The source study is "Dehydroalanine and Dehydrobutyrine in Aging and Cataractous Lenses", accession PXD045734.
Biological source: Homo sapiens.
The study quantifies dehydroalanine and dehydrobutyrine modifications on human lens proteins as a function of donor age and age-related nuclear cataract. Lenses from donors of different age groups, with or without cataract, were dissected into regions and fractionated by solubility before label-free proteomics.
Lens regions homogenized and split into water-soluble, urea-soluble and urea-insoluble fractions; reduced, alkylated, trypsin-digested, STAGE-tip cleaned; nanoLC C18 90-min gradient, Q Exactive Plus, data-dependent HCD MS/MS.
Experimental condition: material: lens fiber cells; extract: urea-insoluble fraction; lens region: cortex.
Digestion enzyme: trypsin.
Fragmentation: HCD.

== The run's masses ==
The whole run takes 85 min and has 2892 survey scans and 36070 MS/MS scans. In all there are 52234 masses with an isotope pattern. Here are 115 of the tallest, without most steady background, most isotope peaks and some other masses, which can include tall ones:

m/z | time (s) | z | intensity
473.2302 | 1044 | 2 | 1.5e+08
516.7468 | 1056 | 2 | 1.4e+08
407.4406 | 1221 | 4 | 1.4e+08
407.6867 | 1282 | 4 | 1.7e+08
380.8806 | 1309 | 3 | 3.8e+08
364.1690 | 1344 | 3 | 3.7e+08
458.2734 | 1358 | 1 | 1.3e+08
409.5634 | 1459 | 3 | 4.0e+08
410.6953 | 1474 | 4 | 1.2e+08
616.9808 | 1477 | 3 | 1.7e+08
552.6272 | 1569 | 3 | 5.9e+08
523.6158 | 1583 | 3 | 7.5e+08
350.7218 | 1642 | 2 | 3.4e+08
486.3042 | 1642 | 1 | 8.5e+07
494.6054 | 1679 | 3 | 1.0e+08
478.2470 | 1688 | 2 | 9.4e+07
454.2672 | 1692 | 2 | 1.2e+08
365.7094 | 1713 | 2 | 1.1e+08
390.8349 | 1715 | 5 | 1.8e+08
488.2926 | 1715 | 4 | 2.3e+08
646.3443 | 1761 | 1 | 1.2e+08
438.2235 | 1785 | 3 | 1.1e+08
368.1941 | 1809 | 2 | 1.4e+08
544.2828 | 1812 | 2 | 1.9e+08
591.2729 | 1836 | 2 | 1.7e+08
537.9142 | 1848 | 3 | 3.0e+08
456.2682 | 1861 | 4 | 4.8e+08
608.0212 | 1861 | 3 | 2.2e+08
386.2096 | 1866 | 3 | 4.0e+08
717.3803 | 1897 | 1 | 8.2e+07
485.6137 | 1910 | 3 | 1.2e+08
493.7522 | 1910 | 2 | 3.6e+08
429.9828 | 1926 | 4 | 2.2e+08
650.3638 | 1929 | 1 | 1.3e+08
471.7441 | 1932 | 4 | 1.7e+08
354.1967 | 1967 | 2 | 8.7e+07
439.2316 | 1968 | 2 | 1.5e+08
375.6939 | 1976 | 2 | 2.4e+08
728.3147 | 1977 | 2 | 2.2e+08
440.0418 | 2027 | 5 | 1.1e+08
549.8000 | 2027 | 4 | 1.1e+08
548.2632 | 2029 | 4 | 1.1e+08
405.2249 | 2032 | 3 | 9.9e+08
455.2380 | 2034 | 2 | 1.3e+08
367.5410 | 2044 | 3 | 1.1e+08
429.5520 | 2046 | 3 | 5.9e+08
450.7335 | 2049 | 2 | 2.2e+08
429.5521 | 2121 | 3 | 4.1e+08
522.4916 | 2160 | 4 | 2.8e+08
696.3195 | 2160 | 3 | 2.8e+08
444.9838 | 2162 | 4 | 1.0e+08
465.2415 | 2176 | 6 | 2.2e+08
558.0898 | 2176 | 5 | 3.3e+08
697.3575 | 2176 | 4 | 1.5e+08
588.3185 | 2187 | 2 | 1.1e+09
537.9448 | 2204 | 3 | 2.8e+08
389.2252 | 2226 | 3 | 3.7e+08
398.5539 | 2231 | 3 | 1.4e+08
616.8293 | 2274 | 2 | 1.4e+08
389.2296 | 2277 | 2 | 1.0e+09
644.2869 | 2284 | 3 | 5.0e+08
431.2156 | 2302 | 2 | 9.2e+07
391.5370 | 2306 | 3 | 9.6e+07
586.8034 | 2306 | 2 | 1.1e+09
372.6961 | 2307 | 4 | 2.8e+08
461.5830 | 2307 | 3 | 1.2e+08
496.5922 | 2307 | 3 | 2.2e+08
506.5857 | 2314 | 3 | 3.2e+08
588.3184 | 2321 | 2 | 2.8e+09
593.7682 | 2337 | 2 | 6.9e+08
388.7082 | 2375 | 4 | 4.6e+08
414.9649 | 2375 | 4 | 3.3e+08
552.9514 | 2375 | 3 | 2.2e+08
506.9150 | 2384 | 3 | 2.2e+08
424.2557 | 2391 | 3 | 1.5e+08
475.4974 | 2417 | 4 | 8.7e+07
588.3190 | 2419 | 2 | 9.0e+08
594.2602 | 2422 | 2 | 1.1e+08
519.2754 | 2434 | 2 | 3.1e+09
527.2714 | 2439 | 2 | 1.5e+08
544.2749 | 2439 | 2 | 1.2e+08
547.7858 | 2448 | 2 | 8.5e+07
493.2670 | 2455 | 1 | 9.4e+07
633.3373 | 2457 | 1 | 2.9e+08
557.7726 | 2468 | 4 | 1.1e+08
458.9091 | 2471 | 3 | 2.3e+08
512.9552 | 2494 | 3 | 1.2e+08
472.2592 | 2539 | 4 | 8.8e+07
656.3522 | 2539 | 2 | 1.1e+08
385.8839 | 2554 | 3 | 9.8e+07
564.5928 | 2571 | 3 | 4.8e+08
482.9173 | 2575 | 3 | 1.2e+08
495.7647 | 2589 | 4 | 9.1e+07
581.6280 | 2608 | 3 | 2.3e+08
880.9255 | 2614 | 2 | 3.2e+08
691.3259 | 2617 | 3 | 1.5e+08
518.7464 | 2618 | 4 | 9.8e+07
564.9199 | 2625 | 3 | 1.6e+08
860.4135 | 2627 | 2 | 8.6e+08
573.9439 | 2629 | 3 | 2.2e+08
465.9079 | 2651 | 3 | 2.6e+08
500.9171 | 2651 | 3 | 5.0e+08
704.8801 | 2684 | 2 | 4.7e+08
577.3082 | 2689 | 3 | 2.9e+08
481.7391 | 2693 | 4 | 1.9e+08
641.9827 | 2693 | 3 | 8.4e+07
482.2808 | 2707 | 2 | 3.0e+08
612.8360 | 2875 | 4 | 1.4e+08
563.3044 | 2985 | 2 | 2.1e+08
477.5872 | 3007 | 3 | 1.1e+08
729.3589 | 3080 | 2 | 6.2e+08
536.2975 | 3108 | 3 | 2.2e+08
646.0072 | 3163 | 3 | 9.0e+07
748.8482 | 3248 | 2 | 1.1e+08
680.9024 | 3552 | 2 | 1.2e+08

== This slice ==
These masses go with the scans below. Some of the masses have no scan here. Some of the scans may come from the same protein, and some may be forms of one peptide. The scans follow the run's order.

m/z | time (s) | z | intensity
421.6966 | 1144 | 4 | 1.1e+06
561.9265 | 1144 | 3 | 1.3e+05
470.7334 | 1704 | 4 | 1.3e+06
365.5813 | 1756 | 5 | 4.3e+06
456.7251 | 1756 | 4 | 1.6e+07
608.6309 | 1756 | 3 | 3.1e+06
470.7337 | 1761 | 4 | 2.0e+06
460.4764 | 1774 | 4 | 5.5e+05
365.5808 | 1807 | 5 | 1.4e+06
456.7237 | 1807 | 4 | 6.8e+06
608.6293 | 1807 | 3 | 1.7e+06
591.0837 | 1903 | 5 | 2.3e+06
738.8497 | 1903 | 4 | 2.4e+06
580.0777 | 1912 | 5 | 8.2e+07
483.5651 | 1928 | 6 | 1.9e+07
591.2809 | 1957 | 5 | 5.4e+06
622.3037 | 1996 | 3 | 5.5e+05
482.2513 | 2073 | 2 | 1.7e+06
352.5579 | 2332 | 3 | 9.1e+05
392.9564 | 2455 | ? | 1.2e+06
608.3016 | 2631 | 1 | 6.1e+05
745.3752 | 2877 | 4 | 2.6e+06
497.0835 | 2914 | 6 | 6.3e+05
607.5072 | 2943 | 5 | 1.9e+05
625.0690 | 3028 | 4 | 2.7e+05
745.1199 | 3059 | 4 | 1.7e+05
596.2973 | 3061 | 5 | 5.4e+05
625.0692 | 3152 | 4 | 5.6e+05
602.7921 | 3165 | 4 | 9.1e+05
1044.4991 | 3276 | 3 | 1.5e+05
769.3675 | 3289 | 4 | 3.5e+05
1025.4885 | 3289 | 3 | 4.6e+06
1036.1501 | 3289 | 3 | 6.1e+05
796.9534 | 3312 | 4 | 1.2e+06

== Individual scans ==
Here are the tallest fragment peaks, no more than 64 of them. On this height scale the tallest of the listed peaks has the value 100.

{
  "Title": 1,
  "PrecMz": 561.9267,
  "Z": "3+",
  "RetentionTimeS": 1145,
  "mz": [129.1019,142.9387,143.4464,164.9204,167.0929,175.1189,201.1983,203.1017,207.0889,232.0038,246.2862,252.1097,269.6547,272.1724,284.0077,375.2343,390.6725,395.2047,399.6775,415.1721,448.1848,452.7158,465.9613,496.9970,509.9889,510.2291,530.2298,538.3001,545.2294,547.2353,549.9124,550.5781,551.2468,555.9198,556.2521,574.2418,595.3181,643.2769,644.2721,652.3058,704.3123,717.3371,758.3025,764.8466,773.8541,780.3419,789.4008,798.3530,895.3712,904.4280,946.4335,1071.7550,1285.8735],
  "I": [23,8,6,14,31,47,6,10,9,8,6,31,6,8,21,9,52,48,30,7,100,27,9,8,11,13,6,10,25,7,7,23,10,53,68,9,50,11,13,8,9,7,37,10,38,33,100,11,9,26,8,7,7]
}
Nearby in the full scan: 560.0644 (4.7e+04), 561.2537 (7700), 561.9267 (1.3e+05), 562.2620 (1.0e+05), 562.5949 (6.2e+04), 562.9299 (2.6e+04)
Annotated peaks: 175.12 y1 +R; 375.23 y3 +IS; 538.30 y4 +Y; 269.65 y4^2; 595.32 y5 +G; 789.40 y6 +H(+57.02); 395.20 y6^2; 904.43 y7 +D; 452.72 y7^2; 510.23 y8^2 +D; 652.31 y10^2 +RQ; 773.85 y12^2 +NE; 252.11 b2 +HN; 780.34 b6; 390.67 b6^2; 895.37 b7 +D; 448.18 b7^2; 545.23 b8^2 +H(+57.02); 764.85 y12-H2O^2; 555.92 precursor-H2O^3; 556.25 precursor-NH3^3; 415.17 internal-H(+57.02)GY
Best match: HNERQDDH(+57.02)GYISR, good
Source protein: Alpha-crystallin A chain (CRYAA, P02489)

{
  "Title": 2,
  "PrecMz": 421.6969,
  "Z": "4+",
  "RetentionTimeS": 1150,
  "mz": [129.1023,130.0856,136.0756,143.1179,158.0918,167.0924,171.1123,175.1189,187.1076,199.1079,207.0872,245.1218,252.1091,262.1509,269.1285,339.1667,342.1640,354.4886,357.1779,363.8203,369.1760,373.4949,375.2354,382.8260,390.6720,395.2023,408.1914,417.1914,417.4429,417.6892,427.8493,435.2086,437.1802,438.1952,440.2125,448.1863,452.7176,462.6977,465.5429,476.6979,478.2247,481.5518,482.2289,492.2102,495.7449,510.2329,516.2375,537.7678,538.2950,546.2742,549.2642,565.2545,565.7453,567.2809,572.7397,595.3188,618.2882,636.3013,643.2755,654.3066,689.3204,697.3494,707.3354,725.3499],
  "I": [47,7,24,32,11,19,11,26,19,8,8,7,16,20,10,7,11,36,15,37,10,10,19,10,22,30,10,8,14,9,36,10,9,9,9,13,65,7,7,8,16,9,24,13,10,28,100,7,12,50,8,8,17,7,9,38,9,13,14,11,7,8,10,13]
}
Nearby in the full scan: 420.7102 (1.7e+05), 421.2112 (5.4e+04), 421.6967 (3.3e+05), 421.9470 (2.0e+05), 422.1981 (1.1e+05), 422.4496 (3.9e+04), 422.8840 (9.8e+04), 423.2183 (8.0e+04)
The same neutral mass as scan 1, in a different charge state and at about the same time. Shared peaks include scan 1's b7^2, y1, y3, y4, y5, y6^2, y7^2 and y8^2.
Annotated peaks: 175.12 y1 +R; 262.15 y2 +S; 375.24 y3 +I; 538.30 y4 +Y; 595.32 y5 +G; 395.20 y6^2 +H(+57.02); 452.72 y7^2 +D; 510.23 y8^2 +D; 435.21 y10^3 +RQ; 478.22 y11^3 +E; 516.24 y12^3 +N; 252.11 b2 +HN; 269.13 b4^2 +ER; 390.67 b6^2 +QD; 448.19 b7^2 +D; 363.82 b8^3 +H(+57.02); 382.83 b9^3 +G; 437.18 b10^3 +Y; 158.09 y1-NH3; 245.12 y2-NH3; 565.25 y9-H2O^2; 565.75 y9-NH3^2; 417.19 precursor-H2O^4; 417.44 precursor-NH3^4; 136.08 imm Y
Best match: HNERQDDH(+57.02)GYISR, fair
Source protein: Alpha-crystallin A chain (CRYAA, P02489), if the peptide is right

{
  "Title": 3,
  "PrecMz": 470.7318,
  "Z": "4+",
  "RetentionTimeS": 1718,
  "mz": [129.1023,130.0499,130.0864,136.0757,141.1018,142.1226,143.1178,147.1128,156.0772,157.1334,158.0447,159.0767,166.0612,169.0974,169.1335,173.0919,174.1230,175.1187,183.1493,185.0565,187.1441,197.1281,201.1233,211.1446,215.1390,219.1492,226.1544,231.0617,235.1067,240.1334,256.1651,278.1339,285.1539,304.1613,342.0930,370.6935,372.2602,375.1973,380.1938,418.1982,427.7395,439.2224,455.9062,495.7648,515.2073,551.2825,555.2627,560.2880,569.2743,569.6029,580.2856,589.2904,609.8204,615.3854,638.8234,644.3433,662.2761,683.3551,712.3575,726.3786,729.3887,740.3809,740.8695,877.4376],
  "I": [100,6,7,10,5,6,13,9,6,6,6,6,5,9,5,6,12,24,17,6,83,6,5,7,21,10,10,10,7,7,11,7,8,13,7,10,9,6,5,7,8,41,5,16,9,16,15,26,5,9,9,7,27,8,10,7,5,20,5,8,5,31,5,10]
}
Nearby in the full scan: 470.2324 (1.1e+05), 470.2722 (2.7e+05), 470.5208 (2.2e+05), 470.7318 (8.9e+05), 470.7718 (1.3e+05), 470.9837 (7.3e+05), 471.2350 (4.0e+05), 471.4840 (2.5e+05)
Annotated peaks: 175.12 y1 +R; 304.16 y2 +E; 418.20 y3 +N; 555.26 y4 +H; 278.13 y4^2; 683.36 y5 +K; 740.38 y6 +G; 370.69 y6^2; 877.44 y7 +H; 439.22 y7^2; 495.76 y8^2 +I; 560.29 y9^2 +E; 609.82 y10^2 +V; 455.91 y11^3 +F; 740.87 y12^2 +D; 285.15 b2 +(+57.02)-VQ; 515.21 b4 +DD; 662.28 b5 +F; 569.27 b14^3; 551.28 y9-H2O^2; 129.10 a1; 231.06 internal-DD; 380.19 internal-EIH
Best match: (+57.02)-VQDDFVEIHGKHNER, fair
Source protein: Alpha-crystallin A chain (CRYAA, P02489), if the peptide is right

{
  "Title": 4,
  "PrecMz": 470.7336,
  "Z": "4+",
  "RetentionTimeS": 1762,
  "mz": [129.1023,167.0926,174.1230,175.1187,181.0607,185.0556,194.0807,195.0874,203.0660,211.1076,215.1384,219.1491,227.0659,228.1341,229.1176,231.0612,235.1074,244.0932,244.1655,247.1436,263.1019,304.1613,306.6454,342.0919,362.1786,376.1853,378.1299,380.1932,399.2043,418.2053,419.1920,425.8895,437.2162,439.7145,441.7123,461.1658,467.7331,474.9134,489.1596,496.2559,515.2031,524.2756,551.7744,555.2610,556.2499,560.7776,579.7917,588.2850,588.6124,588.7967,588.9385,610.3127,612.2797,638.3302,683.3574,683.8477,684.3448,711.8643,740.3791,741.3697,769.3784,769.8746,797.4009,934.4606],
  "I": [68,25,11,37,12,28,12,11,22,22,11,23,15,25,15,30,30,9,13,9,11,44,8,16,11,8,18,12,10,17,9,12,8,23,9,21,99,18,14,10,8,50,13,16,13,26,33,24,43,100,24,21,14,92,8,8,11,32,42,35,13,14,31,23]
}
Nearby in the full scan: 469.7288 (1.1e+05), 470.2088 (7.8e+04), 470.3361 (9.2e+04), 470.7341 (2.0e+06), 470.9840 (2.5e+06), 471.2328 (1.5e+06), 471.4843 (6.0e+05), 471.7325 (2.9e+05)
Annotated peaks: 175.12 y1 +R; 304.16 y2 +E; 418.21 y3 +N; 612.28 y4 +H(+57.02); 306.65 y4^2; 740.38 y5 +K; 797.40 y6 +G; 399.20 y6^2; 934.46 y7 +H; 467.73 y7^2; 524.28 y8^2 +I; 588.80 y9^2 +E; 638.33 y10^2 +V; 425.89 y10^3; 711.86 y11^2 +F; 474.91 y11^3; 769.38 y12^2 +D; 228.13 b2 +VQ; 362.18 y5-NH3^2; 579.79 y9-H2O^2; 211.11 b2-NH3; 167.09 internal-HG-CO; 195.09 internal-HG; 203.07 internal-DD-CO; 219.15 internal-FV-CO; 229.12 internal-VE; 231.06 internal-DD; 235.11 internal-DF-CO; 244.09 internal-QD; 247.14 internal-FV; 263.10 internal-DF; 376.19 internal-FVE; 378.13 internal-DDF; 380.19 internal-EIH; 437.22 internal-EIHG; 769.87 y12^2 isotope
Best match: VQDDFVEIHGKH(+57.02)NER, tentative; alternatively VQDDFVEIH(+57.02)GKHNER, speculative; alternatively VQDDFVEIHGK(+57.02)HNER, speculative
These differ only in where the modification sits.
Source protein: Alpha-crystallin A chain (CRYAA, P02489), if the peptide is right

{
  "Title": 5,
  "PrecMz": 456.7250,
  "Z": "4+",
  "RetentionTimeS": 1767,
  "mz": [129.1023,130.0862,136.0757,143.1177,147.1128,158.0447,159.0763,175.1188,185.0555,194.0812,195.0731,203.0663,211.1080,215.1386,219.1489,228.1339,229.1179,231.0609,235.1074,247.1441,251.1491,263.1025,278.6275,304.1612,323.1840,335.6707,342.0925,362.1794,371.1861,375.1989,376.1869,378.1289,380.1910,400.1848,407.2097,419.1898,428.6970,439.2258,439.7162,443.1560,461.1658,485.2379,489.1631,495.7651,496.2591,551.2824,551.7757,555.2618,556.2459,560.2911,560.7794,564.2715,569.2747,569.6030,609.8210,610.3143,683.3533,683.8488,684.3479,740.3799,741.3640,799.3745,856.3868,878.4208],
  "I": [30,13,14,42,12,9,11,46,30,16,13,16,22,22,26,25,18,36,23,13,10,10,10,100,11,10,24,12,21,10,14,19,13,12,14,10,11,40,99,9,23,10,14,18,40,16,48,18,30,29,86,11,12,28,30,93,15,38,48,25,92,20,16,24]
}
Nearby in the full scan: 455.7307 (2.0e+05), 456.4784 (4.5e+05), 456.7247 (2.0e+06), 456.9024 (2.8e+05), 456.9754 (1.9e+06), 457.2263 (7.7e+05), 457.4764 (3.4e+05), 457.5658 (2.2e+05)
Annotated peaks: 175.12 y1 +R; 304.16 y2 +E; 419.19 y3 +N(+0.98); 556.25 y4 +H; 278.63 y4^2; 684.35 y5 +K; 741.36 y6 +G; 371.19 y6^2; 878.42 y7 +H; 439.72 y7^2; 496.26 y8^2 +I; 560.78 y9^2 +E; 610.31 y10^2 +V; 407.21 y10^3; 683.85 y11^2 +F; 228.13 b2 +VQ; 362.18 y6-H2O^2; 551.78 y9-H2O^2; 211.11 b2-NH3; 203.07 internal-DD-CO; 219.15 internal-FV-CO; 229.12 internal-VE; 231.06 internal-DD; 235.11 internal-DF-CO; 247.14 internal-FV; 251.15 internal-IH; 263.10 internal-DF; 323.18 internal-HGK; 376.19 internal-FVE; 378.13 internal-DDF; 380.19 internal-EIH
Best match: VQDDFVEIHGKHN(+0.98)ER, firm
Source protein: Alpha-crystallin A chain (CRYAA, P02489)

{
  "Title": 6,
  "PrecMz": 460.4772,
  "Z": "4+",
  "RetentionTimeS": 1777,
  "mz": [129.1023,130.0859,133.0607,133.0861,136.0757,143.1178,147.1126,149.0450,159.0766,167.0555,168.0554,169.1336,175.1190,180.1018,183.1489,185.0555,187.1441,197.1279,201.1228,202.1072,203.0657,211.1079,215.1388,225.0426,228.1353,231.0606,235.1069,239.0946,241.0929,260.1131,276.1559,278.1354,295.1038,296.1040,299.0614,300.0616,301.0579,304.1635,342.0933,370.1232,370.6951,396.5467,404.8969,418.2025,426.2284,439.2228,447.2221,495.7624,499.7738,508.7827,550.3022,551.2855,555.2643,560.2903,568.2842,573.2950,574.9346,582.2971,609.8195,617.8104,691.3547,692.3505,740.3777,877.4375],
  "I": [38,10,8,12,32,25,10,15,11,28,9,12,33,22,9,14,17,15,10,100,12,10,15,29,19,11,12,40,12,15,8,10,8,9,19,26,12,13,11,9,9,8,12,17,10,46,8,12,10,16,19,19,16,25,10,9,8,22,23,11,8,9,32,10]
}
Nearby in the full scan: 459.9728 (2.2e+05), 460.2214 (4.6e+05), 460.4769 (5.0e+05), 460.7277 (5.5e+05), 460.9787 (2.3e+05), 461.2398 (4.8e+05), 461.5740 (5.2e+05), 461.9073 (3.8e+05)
Annotated peaks: nothing assigned
Best match: no confident match

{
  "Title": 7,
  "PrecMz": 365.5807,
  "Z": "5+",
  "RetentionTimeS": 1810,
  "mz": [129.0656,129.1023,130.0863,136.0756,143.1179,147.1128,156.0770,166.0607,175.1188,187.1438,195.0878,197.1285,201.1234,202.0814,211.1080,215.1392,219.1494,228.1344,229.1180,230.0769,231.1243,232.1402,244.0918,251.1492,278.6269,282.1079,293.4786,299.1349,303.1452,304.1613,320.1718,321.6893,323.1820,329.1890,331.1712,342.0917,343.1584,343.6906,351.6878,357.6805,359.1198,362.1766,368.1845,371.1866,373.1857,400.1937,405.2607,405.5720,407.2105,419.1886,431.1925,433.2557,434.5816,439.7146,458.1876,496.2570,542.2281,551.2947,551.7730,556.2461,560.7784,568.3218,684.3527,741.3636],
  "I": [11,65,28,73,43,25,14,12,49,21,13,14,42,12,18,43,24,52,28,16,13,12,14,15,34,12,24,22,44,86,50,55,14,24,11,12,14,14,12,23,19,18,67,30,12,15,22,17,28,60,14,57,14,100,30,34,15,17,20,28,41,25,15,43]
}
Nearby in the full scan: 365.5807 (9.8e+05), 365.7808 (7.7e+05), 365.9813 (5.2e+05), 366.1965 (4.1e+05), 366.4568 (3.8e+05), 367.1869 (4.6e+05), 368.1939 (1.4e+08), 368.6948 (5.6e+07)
The same neutral mass as scan 5, at another charge. The peaks in common include that scan's y4, y4^2, y6, y6^2, y7^2, y8^2, y9^2 and y10^3.
Annotated peaks: 175.12 y1 +R; 304.16 y2 +E; 419.19 y3 +N(+0.98); 556.25 y4 +H; 278.63 y4^2; 741.36 y6 +GK; 371.19 y6^2; 439.71 y7^2 +H; 293.48 y7^3; 496.26 y8^2 +I; 331.17 y8^3; 560.78 y9^2 +E; 407.21 y10^3 +V; 228.13 b2 +VQ; 343.16 b3 +D; 458.19 b4 +D; 551.77 y9-H2O^2; 211.11 b2-NH3; 362.18 precursor-NH3^5; 323.18 internal-HGK; 359.12 internal-QDD
Best match: VQDDFVEIHGKHN(+0.98)ER, firm
Source protein: Alpha-crystallin A chain (CRYAA, P02489)

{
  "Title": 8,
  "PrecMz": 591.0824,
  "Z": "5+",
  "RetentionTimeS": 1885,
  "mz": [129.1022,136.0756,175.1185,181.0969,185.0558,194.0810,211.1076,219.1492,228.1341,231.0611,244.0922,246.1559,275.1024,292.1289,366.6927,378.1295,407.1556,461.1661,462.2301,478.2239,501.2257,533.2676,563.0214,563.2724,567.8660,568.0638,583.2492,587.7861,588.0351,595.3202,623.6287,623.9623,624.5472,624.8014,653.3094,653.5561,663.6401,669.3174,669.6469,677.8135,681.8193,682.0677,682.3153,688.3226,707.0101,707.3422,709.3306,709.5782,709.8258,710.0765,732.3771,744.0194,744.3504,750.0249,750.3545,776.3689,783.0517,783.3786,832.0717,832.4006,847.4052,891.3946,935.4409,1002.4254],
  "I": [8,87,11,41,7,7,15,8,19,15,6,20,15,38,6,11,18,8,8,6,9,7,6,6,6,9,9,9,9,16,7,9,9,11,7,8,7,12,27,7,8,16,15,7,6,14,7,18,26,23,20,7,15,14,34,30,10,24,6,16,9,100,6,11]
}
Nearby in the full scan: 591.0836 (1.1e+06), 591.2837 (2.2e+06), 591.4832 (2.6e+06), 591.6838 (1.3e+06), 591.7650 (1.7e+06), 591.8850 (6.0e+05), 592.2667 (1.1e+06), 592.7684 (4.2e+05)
Annotated peaks: 175.12 y1 +R; 595.32 y5; 732.38 y6 +H; 366.69 y6^2; 847.41 y7 +D; 688.32 y11^2; 623.63 y15^3; 669.32 y16^3 +H; 707.01 y17^3 +I; 750.02 y18^3 +E; 783.05 y19^3 +V; 832.07 y20^3 +F; 228.13 b2 +VQ; 211.11 b2-NH3; 378.13 internal-DDF; 136.08 imm Y; 623.96 y15^3 isotope; 669.65 y16^3 isotope; 707.34 y17^3 isotope; 750.35 y18^3 isotope; 832.40 y20^3 isotope
Best match: VQDDFVEIHGKH(+57.02)NERQDDHGYISR, speculative; alternatively VQDDFVEIH(+57.02)GKHNERQDDHGYISR, speculative; alternatively VQDDFVEIHGK(+57.02)HNERQDDHGYISR, speculative
These differ only in where the modification sits.
Source protein: Alpha-crystallin A chain (CRYAA, P02489), if the peptide is right

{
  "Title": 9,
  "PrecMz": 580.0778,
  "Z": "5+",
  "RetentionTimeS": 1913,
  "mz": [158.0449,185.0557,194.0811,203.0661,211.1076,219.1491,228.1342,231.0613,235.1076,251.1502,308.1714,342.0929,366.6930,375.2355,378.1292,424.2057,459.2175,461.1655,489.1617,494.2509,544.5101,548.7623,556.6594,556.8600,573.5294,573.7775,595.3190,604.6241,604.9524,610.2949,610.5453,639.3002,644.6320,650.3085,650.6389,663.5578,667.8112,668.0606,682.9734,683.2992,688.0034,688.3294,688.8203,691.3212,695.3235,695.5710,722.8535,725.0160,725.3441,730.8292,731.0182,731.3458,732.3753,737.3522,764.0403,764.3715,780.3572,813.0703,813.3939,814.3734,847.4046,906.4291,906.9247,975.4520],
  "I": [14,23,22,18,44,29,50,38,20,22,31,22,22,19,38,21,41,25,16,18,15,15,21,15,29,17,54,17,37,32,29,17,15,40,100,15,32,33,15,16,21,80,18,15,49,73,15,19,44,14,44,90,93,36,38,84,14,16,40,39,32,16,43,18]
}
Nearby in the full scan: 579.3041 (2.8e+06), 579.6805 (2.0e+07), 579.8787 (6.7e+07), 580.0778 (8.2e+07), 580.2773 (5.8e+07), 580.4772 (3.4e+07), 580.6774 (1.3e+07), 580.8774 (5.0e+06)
Annotated peaks: 375.24 y3 +ISR; 595.32 y5 +GY; 732.38 y6 +H; 366.69 y6^2; 847.40 y7 +D; 424.21 y7^2; 688.82 y11^2; 814.37 y13^2 +HN; 906.92 y15^2 +GK; 604.95 y15^3; 975.45 y16^2 +H; 650.64 y16^3; 688.33 y17^3 +I; 731.35 y18^3 +E; 764.37 y19^3 +V; 813.39 y20^3 +F; 228.13 b2 +VQ; 211.11 b2-NH3; 203.07 internal-DD-CO; 231.06 internal-DD; 251.15 internal-IH; 308.17 internal-IHG; 378.13 internal-DDF
Best match: VQDDFVEIHGKHNERQ(+0.98)DDHGYISR isolated at M+1, good
Source protein: Alpha-crystallin A chain (CRYAA, P02489)

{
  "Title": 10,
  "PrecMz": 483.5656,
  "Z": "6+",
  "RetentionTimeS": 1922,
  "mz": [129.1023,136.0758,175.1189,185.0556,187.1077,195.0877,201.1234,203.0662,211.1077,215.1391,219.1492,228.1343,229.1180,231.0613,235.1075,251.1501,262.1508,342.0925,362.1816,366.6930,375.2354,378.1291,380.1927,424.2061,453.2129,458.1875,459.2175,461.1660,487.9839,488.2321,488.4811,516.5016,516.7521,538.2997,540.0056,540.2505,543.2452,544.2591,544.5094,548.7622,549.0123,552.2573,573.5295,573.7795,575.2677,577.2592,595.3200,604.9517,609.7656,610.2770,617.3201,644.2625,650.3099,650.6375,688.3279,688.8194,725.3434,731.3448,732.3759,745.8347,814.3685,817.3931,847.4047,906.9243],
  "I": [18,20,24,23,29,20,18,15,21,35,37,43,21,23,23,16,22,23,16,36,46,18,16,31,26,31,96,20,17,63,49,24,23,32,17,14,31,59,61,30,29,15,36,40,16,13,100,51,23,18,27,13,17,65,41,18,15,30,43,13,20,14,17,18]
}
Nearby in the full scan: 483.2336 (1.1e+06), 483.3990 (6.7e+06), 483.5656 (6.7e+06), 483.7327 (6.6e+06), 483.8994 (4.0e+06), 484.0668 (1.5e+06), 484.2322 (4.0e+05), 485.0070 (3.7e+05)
Annotated peaks: 175.12 y1 +R; 262.15 y2 +S; 375.24 y3 +I; 538.30 y4 +Y; 595.32 y5 +G; 732.38 y6 +H; 366.69 y6^2; 847.40 y7 +D; 424.21 y7^2; 688.82 y11^2; 745.83 y12^2 +N; 814.37 y13^2 +H; 543.25 y13^3; 906.92 y15^2 +GK; 604.95 y15^3; 650.64 y16^3 +H; 688.33 y17^3 +I; 731.34 y18^3 +E; 228.13 b2 +VQ; 458.19 b4 +DD; 211.11 b2-NH3; 195.09 internal-HG; 201.12 internal-IS; 203.07 internal-DD-CO; 229.12 internal-VE; 231.06 internal-DD; 251.15 internal-IH; 362.18 internal-EIH-H2O; 378.13 internal-DDF; 380.19 internal-EIH; 136.08 imm Y
Best match: VQDDFVEIHGKHNERQ(+0.98)DDHGYISR isolated at M+1, good
Source protein: Alpha-crystallin A chain (CRYAA, P02489)

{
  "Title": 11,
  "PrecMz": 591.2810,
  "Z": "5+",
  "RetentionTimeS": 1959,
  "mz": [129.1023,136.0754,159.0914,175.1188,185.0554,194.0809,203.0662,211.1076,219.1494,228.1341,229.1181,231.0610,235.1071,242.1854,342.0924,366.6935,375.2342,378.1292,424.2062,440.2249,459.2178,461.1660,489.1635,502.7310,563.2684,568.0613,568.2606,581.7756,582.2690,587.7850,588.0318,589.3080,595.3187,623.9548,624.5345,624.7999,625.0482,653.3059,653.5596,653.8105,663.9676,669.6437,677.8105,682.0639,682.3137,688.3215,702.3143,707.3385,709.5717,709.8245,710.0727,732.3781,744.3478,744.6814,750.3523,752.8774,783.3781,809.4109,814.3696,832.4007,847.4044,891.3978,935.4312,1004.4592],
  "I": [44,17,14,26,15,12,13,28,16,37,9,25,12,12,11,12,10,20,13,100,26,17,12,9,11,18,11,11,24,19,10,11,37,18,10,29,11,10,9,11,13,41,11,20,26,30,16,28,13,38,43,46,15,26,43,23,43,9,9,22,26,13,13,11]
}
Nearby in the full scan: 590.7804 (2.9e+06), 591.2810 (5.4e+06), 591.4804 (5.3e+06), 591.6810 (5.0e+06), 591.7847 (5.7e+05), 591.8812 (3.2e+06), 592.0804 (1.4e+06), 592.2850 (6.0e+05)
Compared with scan 1, this peptide measures about 1268.61 Da heavier. Recurring here: that scan's y1, y3 and y5.
Annotated peaks: 175.12 y1 +R; 375.23 y3 +IS; 595.32 y5 +GY; 732.38 y6 +H; 366.69 y6^2; 847.40 y7 +D; 424.21 y7^2; 688.32 y11^2; 459.22 y11^3; 935.43 y15^2; 623.95 y15^3; 669.64 y16^3 +H; 707.34 y17^3 +I; 750.35 y18^3 +E; 783.38 y19^3 +V; 832.40 y20^3 +F; 228.13 b2 +VQ; 211.11 b2-NH3; 378.13 internal-DDF; 136.08 imm Y
Best match: VQDDFVEIHGK(+58.01)HNERQDDHGYISR, fair
Source protein: Alpha-crystallin A chain (CRYAA, P02489), if the peptide is right

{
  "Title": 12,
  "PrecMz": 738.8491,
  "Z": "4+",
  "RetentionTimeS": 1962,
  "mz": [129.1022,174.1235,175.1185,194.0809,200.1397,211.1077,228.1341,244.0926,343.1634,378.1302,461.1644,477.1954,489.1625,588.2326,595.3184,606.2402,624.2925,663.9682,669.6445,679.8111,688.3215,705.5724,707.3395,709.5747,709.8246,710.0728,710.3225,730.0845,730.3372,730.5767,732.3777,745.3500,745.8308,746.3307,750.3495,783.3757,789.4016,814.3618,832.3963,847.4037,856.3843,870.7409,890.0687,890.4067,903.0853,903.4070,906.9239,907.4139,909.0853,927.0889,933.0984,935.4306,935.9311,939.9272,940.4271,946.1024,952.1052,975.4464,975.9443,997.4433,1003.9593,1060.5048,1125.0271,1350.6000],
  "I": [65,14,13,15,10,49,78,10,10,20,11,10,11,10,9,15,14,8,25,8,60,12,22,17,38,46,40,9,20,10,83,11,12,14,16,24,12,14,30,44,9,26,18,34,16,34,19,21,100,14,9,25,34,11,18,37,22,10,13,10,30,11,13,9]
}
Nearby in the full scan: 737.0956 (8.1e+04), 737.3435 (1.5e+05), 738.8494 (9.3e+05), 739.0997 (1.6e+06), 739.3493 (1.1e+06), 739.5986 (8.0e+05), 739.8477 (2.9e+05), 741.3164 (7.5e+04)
Relative to scan 5, this peptide measures about 1128.50 Da heavier. Shared peaks include scan 5's b2 and y1. Shifted by that mass, divided by the ion's charge: scan 5's y6^2 to 935.43 (y15^2 here), y7^2 to 1003.96 (y16^2 here), y8^2 to 1060.50 (y17^2 here), y9^2 to 1125.03 (y18^2 here), y10^3 to 783.38 (y19^3 here).
Annotated peaks: 175.12 y1 +R; 595.32 y5; 732.38 y6 +H; 847.40 y7 +D; 688.32 y11^2; 745.35 y12^2 +N; 906.92 y14^2 +K(+58.01)H; 935.43 y15^2 +G; 1003.96 y16^2 +H; 669.64 y16^3; 1060.50 y17^2 +I; 707.34 y17^3; 1125.03 y18^2 +E; 750.35 y18^3; 783.38 y19^3 +V; 832.40 y20^3 +F; 870.74 y21^3 +D; 909.09 y22^3 +D; 228.13 b2 +VQ; 343.16 b3 +D; 679.81 y11-NH3^2; 211.11 b2-NH3; 588.23 b5-NH3; 200.14 a2; 244.09 internal-QD; 378.13 internal-DDF; 477.20 internal-DDFV; 935.93 y15^2 isotope
Best match: VQDDFVEIHGK(+58.01)HNERQDDHGYISR, fair
Source protein: Alpha-crystallin A chain (CRYAA, P02489), if the peptide is right

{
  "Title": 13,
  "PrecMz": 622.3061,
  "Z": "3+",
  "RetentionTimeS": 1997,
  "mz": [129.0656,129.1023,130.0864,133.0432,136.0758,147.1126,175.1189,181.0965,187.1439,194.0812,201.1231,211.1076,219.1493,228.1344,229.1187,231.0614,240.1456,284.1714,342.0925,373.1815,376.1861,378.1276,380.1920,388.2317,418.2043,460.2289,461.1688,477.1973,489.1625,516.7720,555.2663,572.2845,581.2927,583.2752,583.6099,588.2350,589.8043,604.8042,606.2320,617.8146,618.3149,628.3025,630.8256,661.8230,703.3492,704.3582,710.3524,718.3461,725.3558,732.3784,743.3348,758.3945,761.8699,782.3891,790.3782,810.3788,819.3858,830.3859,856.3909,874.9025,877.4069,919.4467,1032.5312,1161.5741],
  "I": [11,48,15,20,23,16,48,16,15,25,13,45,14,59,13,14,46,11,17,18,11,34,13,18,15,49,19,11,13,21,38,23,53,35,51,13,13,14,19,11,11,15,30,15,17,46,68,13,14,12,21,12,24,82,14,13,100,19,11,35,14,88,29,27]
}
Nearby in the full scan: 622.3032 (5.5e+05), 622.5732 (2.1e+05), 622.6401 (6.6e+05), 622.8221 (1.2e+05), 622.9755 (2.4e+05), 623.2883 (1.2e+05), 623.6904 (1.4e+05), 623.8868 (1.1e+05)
Compared with scan 5, this peptide measures about 41.03 Da heavier. Shared peaks include that scan's b2 and y1. Moved by the same mass, divided by the ion's charge: scan 5's y6 to 782.39, y7 to 919.45, y7^2 to 460.23, y8^2 to 516.77, y9^2 to 581.29.
Annotated peaks: 175.12 y1 +R; 418.20 y3 +NE; 555.27 y4 +H; 782.39 y6 +GK(+42.01); 919.45 y7 +H; 460.23 y7^2; 1032.53 y8 +I; 516.77 y8^2; 1161.57 y9 +E; 581.29 y9^2; 630.83 y10^2 +V; 704.36 y11^2 +F; 761.87 y12^2 +D; 819.39 y13^2 +D; 228.13 b2 +VQ; 572.28 y9-H2O^2; 810.38 y13-H2O^2; 874.90 y14-NH3^2; 211.11 b2-NH3; 588.24 b5-NH3; 201.12 internal-VE-CO; 229.12 internal-VE; 231.06 internal-DD; 376.19 internal-FVE; 378.13 internal-DDF; 380.19 internal-EIH; 477.20 internal-DDFV
Best match: VQDDFVEIHGK(+42.01)HNER, good
Source protein: Alpha-crystallin A chain (CRYAA, P02489)

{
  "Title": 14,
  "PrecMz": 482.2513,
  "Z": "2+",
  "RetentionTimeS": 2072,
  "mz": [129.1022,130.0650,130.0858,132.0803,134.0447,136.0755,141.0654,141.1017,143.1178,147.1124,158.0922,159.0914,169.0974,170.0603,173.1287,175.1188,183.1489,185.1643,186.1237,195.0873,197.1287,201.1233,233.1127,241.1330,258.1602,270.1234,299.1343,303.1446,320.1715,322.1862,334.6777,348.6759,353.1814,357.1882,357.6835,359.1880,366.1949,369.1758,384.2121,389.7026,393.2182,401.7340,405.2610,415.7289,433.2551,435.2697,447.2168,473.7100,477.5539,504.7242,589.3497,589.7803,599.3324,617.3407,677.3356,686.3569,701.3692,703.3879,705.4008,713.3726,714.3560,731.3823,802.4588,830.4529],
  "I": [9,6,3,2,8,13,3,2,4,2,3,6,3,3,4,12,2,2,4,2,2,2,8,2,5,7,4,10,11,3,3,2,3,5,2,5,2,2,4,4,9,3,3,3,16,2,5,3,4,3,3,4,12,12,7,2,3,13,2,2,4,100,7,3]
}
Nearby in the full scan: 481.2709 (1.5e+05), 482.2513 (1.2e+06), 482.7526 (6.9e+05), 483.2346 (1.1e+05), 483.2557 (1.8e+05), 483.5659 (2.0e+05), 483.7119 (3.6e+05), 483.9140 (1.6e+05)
Annotated peaks: 134.04 y1 +D; 233.11 y2 +V; 320.17 b2 +YR; 433.26 b3 +L; 617.34 b5 +PS; 731.38 b6 +N; 366.19 b6^2; 830.45 b7 +V; 415.73 b7^2; 303.14 b2-NH3; 599.33 b5-H2O; 713.37 b6-H2O; 714.36 b6-NH3; 357.19 b6-H2O^2; 357.68 b6-NH3^2; 405.26 a3; 703.39 a6; 802.46 a7; 299.13 internal-PSN; 136.08 imm Y
Best match: YRLPSNVD, good
Source protein: Alpha-crystallin A chain (CRYAA, P02489)

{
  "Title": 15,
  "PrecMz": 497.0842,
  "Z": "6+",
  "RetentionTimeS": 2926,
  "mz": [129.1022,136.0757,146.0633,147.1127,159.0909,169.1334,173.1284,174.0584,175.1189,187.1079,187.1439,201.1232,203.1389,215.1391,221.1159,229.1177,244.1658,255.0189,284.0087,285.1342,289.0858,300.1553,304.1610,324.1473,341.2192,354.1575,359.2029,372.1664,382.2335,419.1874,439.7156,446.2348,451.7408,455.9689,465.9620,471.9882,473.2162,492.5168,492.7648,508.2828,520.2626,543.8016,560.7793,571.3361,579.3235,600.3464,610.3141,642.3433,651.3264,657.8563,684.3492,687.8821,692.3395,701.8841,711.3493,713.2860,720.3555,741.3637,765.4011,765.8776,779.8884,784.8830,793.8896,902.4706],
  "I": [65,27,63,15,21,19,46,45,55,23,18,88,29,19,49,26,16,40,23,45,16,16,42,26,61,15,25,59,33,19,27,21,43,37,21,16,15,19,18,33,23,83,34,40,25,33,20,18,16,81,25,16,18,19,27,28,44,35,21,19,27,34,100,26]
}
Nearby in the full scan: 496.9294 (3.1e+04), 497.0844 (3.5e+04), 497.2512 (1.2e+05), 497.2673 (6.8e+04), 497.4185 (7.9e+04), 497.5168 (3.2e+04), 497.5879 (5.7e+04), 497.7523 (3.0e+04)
Against scan 5, the neutral mass is about 1153.59 Da heavier. Recurring here: that scan's y1, y2, y3, y5, y6, y7^2, y9^2 and y10^2.
Annotated peaks: 175.12 y1 +R; 304.16 y2 +E; 419.19 y3 +N(+0.98); 684.35 y5 +KH; 741.36 y6 +G; 439.72 y7^2 +H; 560.78 y9^2 +EI; 610.31 y10^2 +V; 651.33 y16^3; 285.13 b2 +HF; 372.17 b3 +S; 713.29 b6 +PED; 354.16 b3-H2O
Best match: HFSPEDLTVKVQDDFVEIHGKHN(+0.98)ER, firm
Source protein: Alpha-crystallin A chain (CRYAA, P02489)

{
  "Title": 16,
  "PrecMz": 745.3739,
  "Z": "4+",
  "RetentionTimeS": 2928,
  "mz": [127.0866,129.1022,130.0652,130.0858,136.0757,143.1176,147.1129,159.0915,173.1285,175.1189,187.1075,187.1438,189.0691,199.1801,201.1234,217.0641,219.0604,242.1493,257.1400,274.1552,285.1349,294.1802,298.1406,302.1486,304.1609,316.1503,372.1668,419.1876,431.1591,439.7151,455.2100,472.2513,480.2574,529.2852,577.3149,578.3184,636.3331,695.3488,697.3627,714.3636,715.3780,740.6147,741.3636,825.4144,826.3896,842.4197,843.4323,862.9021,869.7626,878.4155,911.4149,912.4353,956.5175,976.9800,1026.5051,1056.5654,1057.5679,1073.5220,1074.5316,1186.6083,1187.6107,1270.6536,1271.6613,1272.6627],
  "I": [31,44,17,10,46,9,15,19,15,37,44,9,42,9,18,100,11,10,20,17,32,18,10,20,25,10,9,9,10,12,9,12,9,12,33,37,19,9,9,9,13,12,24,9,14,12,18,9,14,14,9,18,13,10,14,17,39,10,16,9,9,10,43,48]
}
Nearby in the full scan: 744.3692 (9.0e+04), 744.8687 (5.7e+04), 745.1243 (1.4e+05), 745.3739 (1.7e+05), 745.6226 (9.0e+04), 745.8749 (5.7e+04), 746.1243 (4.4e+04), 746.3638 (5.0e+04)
Annotated peaks: 175.12 y1 +R; 304.16 y2 +E; 419.19 y3 +N(+0.98); 741.36 y6 +GKH; 878.42 y7 +H; 439.72 y7^2; 862.90 y14^2; 912.44 y15^2 +V; 285.13 b2 +HF; 372.17 b3 +S; 455.21 b8-H2O^2; 257.14 a2; 740.61 precursor-H2O^4
Best match: HFSPEDLTVKVQDDFVEIHGKHN(+0.98)ER isolated at M+1, fair
Source protein: Alpha-crystallin A chain (CRYAA, P02489), if the peptide is right

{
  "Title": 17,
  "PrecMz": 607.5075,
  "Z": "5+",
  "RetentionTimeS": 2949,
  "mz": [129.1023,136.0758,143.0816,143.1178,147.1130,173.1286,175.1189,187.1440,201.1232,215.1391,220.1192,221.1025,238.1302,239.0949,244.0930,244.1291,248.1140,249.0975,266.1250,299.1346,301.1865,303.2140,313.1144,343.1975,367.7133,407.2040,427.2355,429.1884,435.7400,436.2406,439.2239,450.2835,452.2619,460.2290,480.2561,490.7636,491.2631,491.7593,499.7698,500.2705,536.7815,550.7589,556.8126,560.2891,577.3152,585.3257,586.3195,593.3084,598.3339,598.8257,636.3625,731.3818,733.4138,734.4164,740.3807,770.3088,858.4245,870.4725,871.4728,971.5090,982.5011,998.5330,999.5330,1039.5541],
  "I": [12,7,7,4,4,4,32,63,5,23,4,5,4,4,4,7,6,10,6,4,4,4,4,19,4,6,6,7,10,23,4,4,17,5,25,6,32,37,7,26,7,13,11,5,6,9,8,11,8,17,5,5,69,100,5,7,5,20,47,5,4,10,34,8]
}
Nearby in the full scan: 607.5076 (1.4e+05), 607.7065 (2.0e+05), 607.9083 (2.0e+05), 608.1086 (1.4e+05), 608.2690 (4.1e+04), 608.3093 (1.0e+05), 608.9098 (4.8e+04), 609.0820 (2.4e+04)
Annotated peaks: 175.12 y1 +R; 740.38 y6; 439.22 y7^2 +H; 560.29 y9^2 +EI; 429.19 b3 +(+57.02)-HFS; 770.31 b6 +PED
Best match: (+57.02)-HFSPEDLTVKVQDDFVEIHGKHNER, speculative; alternatively H(+57.02)FSPEDLTVKVQDDFVEIHGKHNER, speculative
These differ only in where the modification sits.
Source protein: Alpha-crystallin A chain (CRYAA, P02489), if the peptide is right

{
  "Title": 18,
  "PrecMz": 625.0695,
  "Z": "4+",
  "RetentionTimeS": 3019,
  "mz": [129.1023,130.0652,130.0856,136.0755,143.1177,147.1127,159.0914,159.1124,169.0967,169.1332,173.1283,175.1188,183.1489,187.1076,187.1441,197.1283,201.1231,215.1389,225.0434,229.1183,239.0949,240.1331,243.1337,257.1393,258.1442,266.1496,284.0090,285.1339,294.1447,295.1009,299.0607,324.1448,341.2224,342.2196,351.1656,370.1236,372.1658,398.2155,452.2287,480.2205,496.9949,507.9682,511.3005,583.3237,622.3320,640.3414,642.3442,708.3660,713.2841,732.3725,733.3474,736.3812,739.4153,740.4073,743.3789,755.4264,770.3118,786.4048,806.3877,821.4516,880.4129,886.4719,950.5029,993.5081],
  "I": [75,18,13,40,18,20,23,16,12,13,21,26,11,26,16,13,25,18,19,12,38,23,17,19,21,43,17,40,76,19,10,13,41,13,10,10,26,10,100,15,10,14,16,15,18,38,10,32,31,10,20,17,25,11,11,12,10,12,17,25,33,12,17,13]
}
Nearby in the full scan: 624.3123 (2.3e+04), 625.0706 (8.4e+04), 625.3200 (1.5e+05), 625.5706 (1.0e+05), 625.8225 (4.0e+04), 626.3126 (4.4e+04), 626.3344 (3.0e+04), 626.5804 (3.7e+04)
Relative to scan 15, the neutral mass is about 480.21 Da lighter. Recurring here: scan 15's b2, b3 and b6.
Annotated peaks: 147.11 y1 +K; 398.22 y3 +H(+57.02)G; 511.30 y4 +I; 640.34 y5 +E; 739.42 y6 +V; 886.47 y7 +F; 736.38 y12^2; 950.50 y16^2; 285.13 b2 +HF; 372.17 b3 +S; 713.28 b6 +PED; 806.39 b14^2; 129.10 y1-H2O; 130.09 y1-NH3; 187.11 y2-NH3; 622.33 y5-H2O; 257.14 a2
Best match: HFSPEDLTVKVQDDFVEIH(+57.02)GK, fair
Source protein: Alpha-crystallin A chain (CRYAA, P02489), if the peptide is right

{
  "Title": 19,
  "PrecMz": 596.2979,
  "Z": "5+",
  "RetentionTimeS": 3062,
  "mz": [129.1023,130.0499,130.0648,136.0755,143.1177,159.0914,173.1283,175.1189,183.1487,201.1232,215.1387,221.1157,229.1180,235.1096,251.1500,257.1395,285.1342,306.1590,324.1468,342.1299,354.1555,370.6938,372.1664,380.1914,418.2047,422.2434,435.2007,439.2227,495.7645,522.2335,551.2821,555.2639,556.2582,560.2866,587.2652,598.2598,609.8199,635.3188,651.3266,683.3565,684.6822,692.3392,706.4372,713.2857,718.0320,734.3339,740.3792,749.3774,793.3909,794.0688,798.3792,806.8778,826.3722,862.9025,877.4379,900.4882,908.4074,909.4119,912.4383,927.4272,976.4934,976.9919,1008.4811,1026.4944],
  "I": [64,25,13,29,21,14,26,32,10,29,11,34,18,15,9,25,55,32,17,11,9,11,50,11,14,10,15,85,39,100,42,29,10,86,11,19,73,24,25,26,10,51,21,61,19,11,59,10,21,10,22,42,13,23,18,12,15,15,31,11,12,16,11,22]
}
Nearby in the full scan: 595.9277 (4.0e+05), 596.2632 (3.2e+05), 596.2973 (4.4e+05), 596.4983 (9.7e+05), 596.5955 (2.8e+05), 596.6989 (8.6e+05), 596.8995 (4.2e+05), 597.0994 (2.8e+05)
The same neutral mass as scan 15, in a different charge state, but 2 min later. A modification may sit on another residue here, which would move the fragments between the two sites. Recurring here: scan 15's b2, b3, b6, y1 and y16^3.
Annotated peaks: 175.12 y1 +R; 418.20 y3 +NE; 555.26 y4 +H; 683.36 y5 +K; 740.38 y6 +G; 370.69 y6^2; 877.44 y7 +H; 439.22 y7^2; 495.76 y8^2 +I; 560.29 y9^2 +E; 609.82 y10^2 +V; 798.38 y13^2 +DDF; 862.90 y14^2 +Q(+0.98); 912.44 y15^2 +V; 976.49 y16^2 +K; 651.33 y16^3; 718.03 y18^3 +TV; 794.07 y20^3 +DL; 285.13 b2 +HF; 372.17 b3 +S; 598.26 b5 +PE; 713.29 b6 +D; 826.37 b7 +L; 927.43 b8 +T; 1026.49 b9 +V; 806.88 b14^2; 551.28 y9-H2O^2; 354.16 b3-H2O; 909.41 b8-H2O; 1008.48 b9-H2O; 257.14 a2; 173.13 internal-TV-CO; 201.12 internal-TV; 215.14 internal-LT; 229.12 internal-DL; 235.11 internal-FS; 251.15 internal-IH; 342.13 internal-PED; 380.19 internal-EIH; 556.26 internal-PEDLT; 976.99 y16^2 isotope
Best match: HFSPEDLTVKVQ(+0.98)DDFVEIHGKHNER, firm
Source protein: Alpha-crystallin A chain (CRYAA, P02489)

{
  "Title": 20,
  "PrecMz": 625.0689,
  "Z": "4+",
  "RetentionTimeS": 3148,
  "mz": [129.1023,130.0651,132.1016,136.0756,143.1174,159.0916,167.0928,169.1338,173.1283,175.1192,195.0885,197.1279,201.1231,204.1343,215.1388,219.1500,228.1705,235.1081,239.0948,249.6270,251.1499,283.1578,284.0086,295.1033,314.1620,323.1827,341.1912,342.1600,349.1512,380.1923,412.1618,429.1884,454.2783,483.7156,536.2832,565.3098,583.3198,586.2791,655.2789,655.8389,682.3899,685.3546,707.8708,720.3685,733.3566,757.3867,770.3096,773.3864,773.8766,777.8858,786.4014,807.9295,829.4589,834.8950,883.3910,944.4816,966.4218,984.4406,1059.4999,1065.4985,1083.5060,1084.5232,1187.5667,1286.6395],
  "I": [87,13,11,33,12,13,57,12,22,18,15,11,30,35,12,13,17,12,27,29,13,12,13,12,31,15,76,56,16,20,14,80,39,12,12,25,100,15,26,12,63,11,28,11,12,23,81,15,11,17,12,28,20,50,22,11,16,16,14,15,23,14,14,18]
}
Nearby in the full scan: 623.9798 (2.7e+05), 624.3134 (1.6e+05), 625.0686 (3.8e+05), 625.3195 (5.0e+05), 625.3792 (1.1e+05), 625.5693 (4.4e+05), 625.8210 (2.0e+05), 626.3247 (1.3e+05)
Annotated peaks: 204.13 y2 +GK; 341.19 y3 +H; 454.28 y4 +I; 583.32 y5 +E; 682.39 y6 +V; 829.46 y7 +F; 944.48 y8 +D; 1059.50 y9 +D; 1187.57 y10 +Q; 1286.64 y11 +V; 707.87 y12^2 +K; 807.93 y14^2 +TV; 342.16 b2 +H(+57.02)F; 429.19 b3 +S; 655.28 b5 +PE; 770.31 b6 +D; 883.39 b7 +L; 984.44 b8 +T; 1083.51 b9 +V; 655.84 b11^2 +KV; 834.90 b14^2 +QDD; 129.10 y1-H2O; 323.18 y3-H2O; 565.31 y5-H2O; 283.16 y5-H2O^2; 966.42 b8-H2O; 483.72 b8-H2O^2; 1065.50 b9-H2O; 167.09 a1; 314.16 a2; 173.13 internal-TV-CO; 195.09 internal-HG; 197.13 internal-LT-H2O; 201.12 internal-TV; 215.14 internal-LT; 228.17 internal-VK; 235.11 internal-FS; 251.15 internal-IH; 380.19 internal-EIH
Best match: H(+57.02)FSPEDLTVKVQDDFVEIHGK, tentative; alternatively (+57.02)-HFSPEDLTVKVQDDFVEIHGK, speculative
These differ only in where the modification sits.
Source protein: Alpha-crystallin A chain (CRYAA, P02489)

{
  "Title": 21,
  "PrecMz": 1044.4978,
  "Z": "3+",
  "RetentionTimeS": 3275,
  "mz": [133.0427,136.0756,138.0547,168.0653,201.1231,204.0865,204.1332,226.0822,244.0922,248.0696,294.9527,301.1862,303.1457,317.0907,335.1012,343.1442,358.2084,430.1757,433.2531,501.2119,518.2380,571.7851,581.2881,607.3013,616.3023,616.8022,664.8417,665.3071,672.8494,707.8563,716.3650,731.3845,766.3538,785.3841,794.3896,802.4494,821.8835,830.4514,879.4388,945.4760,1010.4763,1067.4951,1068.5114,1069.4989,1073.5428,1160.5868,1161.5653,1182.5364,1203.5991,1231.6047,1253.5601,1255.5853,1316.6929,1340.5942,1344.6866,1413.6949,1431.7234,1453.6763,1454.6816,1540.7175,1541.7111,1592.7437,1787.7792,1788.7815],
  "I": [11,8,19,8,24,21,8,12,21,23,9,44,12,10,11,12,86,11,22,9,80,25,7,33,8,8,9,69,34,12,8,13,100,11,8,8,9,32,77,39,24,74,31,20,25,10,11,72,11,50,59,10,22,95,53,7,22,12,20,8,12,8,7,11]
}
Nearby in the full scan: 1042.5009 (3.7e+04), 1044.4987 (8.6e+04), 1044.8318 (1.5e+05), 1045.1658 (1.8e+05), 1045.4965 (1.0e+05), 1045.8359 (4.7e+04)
Annotated peaks: nothing assigned
Best match: no reliable match

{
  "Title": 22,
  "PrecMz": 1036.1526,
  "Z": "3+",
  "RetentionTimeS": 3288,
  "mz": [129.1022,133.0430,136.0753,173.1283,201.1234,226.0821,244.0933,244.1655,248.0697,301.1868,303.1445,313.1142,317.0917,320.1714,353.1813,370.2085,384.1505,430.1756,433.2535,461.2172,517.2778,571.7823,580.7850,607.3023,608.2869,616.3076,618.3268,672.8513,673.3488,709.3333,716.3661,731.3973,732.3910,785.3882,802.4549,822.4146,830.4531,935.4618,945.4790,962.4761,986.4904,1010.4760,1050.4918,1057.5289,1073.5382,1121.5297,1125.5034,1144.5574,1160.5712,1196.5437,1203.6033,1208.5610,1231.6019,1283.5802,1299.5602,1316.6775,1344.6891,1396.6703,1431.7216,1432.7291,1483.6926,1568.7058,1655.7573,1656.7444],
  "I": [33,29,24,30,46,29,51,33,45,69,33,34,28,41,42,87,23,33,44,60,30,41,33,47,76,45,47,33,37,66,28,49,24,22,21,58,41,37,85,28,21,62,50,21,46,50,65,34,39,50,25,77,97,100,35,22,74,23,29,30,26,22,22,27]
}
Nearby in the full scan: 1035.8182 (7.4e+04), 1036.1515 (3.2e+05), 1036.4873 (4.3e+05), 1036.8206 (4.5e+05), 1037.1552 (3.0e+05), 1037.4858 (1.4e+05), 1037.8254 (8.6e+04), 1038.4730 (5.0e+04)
Annotated peaks: nothing assigned
Best match: no confident match

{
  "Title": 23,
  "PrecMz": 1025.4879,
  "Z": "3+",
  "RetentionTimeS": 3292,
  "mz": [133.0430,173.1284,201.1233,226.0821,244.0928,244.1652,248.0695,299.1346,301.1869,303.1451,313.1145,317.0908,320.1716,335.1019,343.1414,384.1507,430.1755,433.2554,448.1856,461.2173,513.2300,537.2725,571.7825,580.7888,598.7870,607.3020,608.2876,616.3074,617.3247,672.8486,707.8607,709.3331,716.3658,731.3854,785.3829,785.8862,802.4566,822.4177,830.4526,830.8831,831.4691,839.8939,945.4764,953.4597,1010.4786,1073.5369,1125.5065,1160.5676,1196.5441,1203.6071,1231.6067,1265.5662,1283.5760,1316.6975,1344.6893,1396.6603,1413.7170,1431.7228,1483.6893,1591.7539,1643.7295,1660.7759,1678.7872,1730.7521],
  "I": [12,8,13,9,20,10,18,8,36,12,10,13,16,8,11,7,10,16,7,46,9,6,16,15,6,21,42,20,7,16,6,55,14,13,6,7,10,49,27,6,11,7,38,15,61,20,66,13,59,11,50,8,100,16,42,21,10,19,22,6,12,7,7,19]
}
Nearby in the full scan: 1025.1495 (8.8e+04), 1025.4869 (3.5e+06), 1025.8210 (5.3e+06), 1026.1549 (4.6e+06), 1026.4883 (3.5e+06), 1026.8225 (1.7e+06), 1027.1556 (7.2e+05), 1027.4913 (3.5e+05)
Relative to scan 14, the neutral mass is about 2110.95 Da heavier. The peaks in common include that scan's b2, b3, b6 and b7.
Annotated peaks: 244.17 y2 +PK; 301.19 y3 +G; 461.22 y4 +C(+57.02); 608.29 y5 +F; 709.33 y6 +T; 822.42 y7 +L; 953.46 y8 +M; 1010.48 y9 +G; 1125.51 y10 +D; 1196.54 y11 +A; 1283.58 y12 +S; 1396.66 y13 +L; 1483.69 y14 +S; 1643.73 y15 +C(+57.02); 1730.75 y16 +S; 320.17 b2 +YR; 433.26 b3 +L; 731.39 b6 +PSN; 830.45 b7 +V; 945.48 b8 +D; 1073.54 b9 +Q; 537.27 b9^2; 1160.57 b10 +S; 580.79 b10^2; 1231.61 b11 +A; 616.31 b11^2; 1344.69 b12 +L; 672.85 b12^2; 1431.72 b13 +S; 716.37 b13^2; 1591.75 b14 +C(+57.02); 1678.79 b15 +S; 839.89 b15^2; 1265.57 y12-H2O; 303.15 b2-NH3; 571.78 b10-H2O^2; 607.30 b11-H2O^2; 1413.72 b13-H2O; 1660.78 b15-H2O; 830.88 b15-H2O^2; 802.46 a7; 1203.61 a11; 1316.70 a12; 173.13 internal-LS-CO; 201.12 internal-LS; 244.09 internal-DQ; 248.07 internal-SC(+57.02); 299.13 internal-PSN; 317.09 internal-SC(+57.02)S-H2O; 335.10 internal-SC(+57.02)S; 448.19 internal-LSC(+57.02)S; 513.23 internal-PSNVD; 133.04 imm C(cam)
Best match: YRLPSNVDQSALSC(+57.02)SLSADGMLTFC(+57.02)GPK, firm
Source protein: Alpha-crystallin A chain (CRYAA, P02489)

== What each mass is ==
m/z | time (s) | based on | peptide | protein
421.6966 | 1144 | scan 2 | HNERQDDH(+57.02)GYISR (uncertain) | CRYAA, if the peptide is right
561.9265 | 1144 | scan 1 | HNERQDDH(+57.02)GYISR | CRYAA
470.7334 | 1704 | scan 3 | (+57.02)-VQDDFVEIHGKHNER (uncertain) | CRYAA, if the peptide is right
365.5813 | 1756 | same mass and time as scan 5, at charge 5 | VQDDFVEIHGKHN(+0.98)ER | CRYAA
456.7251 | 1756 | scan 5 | VQDDFVEIHGKHN(+0.98)ER | CRYAA
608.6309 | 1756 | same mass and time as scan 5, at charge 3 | VQDDFVEIHGKHN(+0.98)ER | CRYAA
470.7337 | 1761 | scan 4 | VQDDFVEIHGKH(+57.02)NER (uncertain) | CRYAA, if the peptide is right
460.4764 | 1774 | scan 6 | unassigned | -
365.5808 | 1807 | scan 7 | VQDDFVEIHGKHN(+0.98)ER | CRYAA
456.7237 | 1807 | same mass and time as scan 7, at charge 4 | VQDDFVEIHGKHN(+0.98)ER | CRYAA
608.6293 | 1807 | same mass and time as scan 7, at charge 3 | VQDDFVEIHGKHN(+0.98)ER | CRYAA
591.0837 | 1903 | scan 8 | VQDDFVEIHGKH(+57.02)NERQDDHGYISR (only a guess) | CRYAA, if the peptide is right
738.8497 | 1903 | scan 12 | VQDDFVEIHGK(+58.01)HNERQDDHGYISR (uncertain) | CRYAA, if the peptide is right
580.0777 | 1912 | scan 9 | VQDDFVEIHGKHNERQ(+0.98)DDHGYISR isolated at M+1 | CRYAA
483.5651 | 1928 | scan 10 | VQDDFVEIHGKHNERQ(+0.98)DDHGYISR isolated at M+1 | CRYAA
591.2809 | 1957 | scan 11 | VQDDFVEIHGK(+58.01)HNERQDDHGYISR (uncertain) | CRYAA, if the peptide is right
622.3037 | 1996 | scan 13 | VQDDFVEIHGK(+42.01)HNER | CRYAA
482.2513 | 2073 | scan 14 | YRLPSNVD | CRYAA
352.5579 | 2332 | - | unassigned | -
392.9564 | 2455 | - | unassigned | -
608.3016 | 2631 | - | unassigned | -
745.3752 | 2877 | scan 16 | HFSPEDLTVKVQDDFVEIHGKHN(+0.98)ER isolated at M+1 (uncertain) | CRYAA, if the peptide is right
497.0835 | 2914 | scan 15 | HFSPEDLTVKVQDDFVEIHGKHN(+0.98)ER | CRYAA
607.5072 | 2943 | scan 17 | (+57.02)-HFSPEDLTVKVQDDFVEIHGKHNER (only a guess) | CRYAA, if the peptide is right
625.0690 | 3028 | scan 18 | HFSPEDLTVKVQDDFVEIH(+57.02)GK (uncertain) | CRYAA, if the peptide is right
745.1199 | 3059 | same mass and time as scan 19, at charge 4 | HFSPEDLTVKVQ(+0.98)DDFVEIHGKHNER | CRYAA
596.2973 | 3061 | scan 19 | HFSPEDLTVKVQ(+0.98)DDFVEIHGKHNER | CRYAA
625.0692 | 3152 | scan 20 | H(+57.02)FSPEDLTVKVQDDFVEIHGK (site uncertain) | CRYAA
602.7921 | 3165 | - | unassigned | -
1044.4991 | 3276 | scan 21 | unassigned | -
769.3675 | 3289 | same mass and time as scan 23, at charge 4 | YRLPSNVDQSALSC(+57.02)SLSADGMLTFC(+57.02)GPK | CRYAA
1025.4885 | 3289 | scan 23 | YRLPSNVDQSALSC(+57.02)SLSADGMLTFC(+57.02)GPK | CRYAA
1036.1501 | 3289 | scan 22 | unassigned | -
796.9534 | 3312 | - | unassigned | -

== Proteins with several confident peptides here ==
- Scans 1, 5, 7, 9, 10, 13, 14, 15, 19, 20 and 23: 7 peptides of Alpha-crystallin A chain (CRYAA, P02489). These scans cover residues 79-112 and 118-145 of its 173 residues. Scans 2, 3, 4, 8, 11, 12, 16, 17 and 18 may belong here too.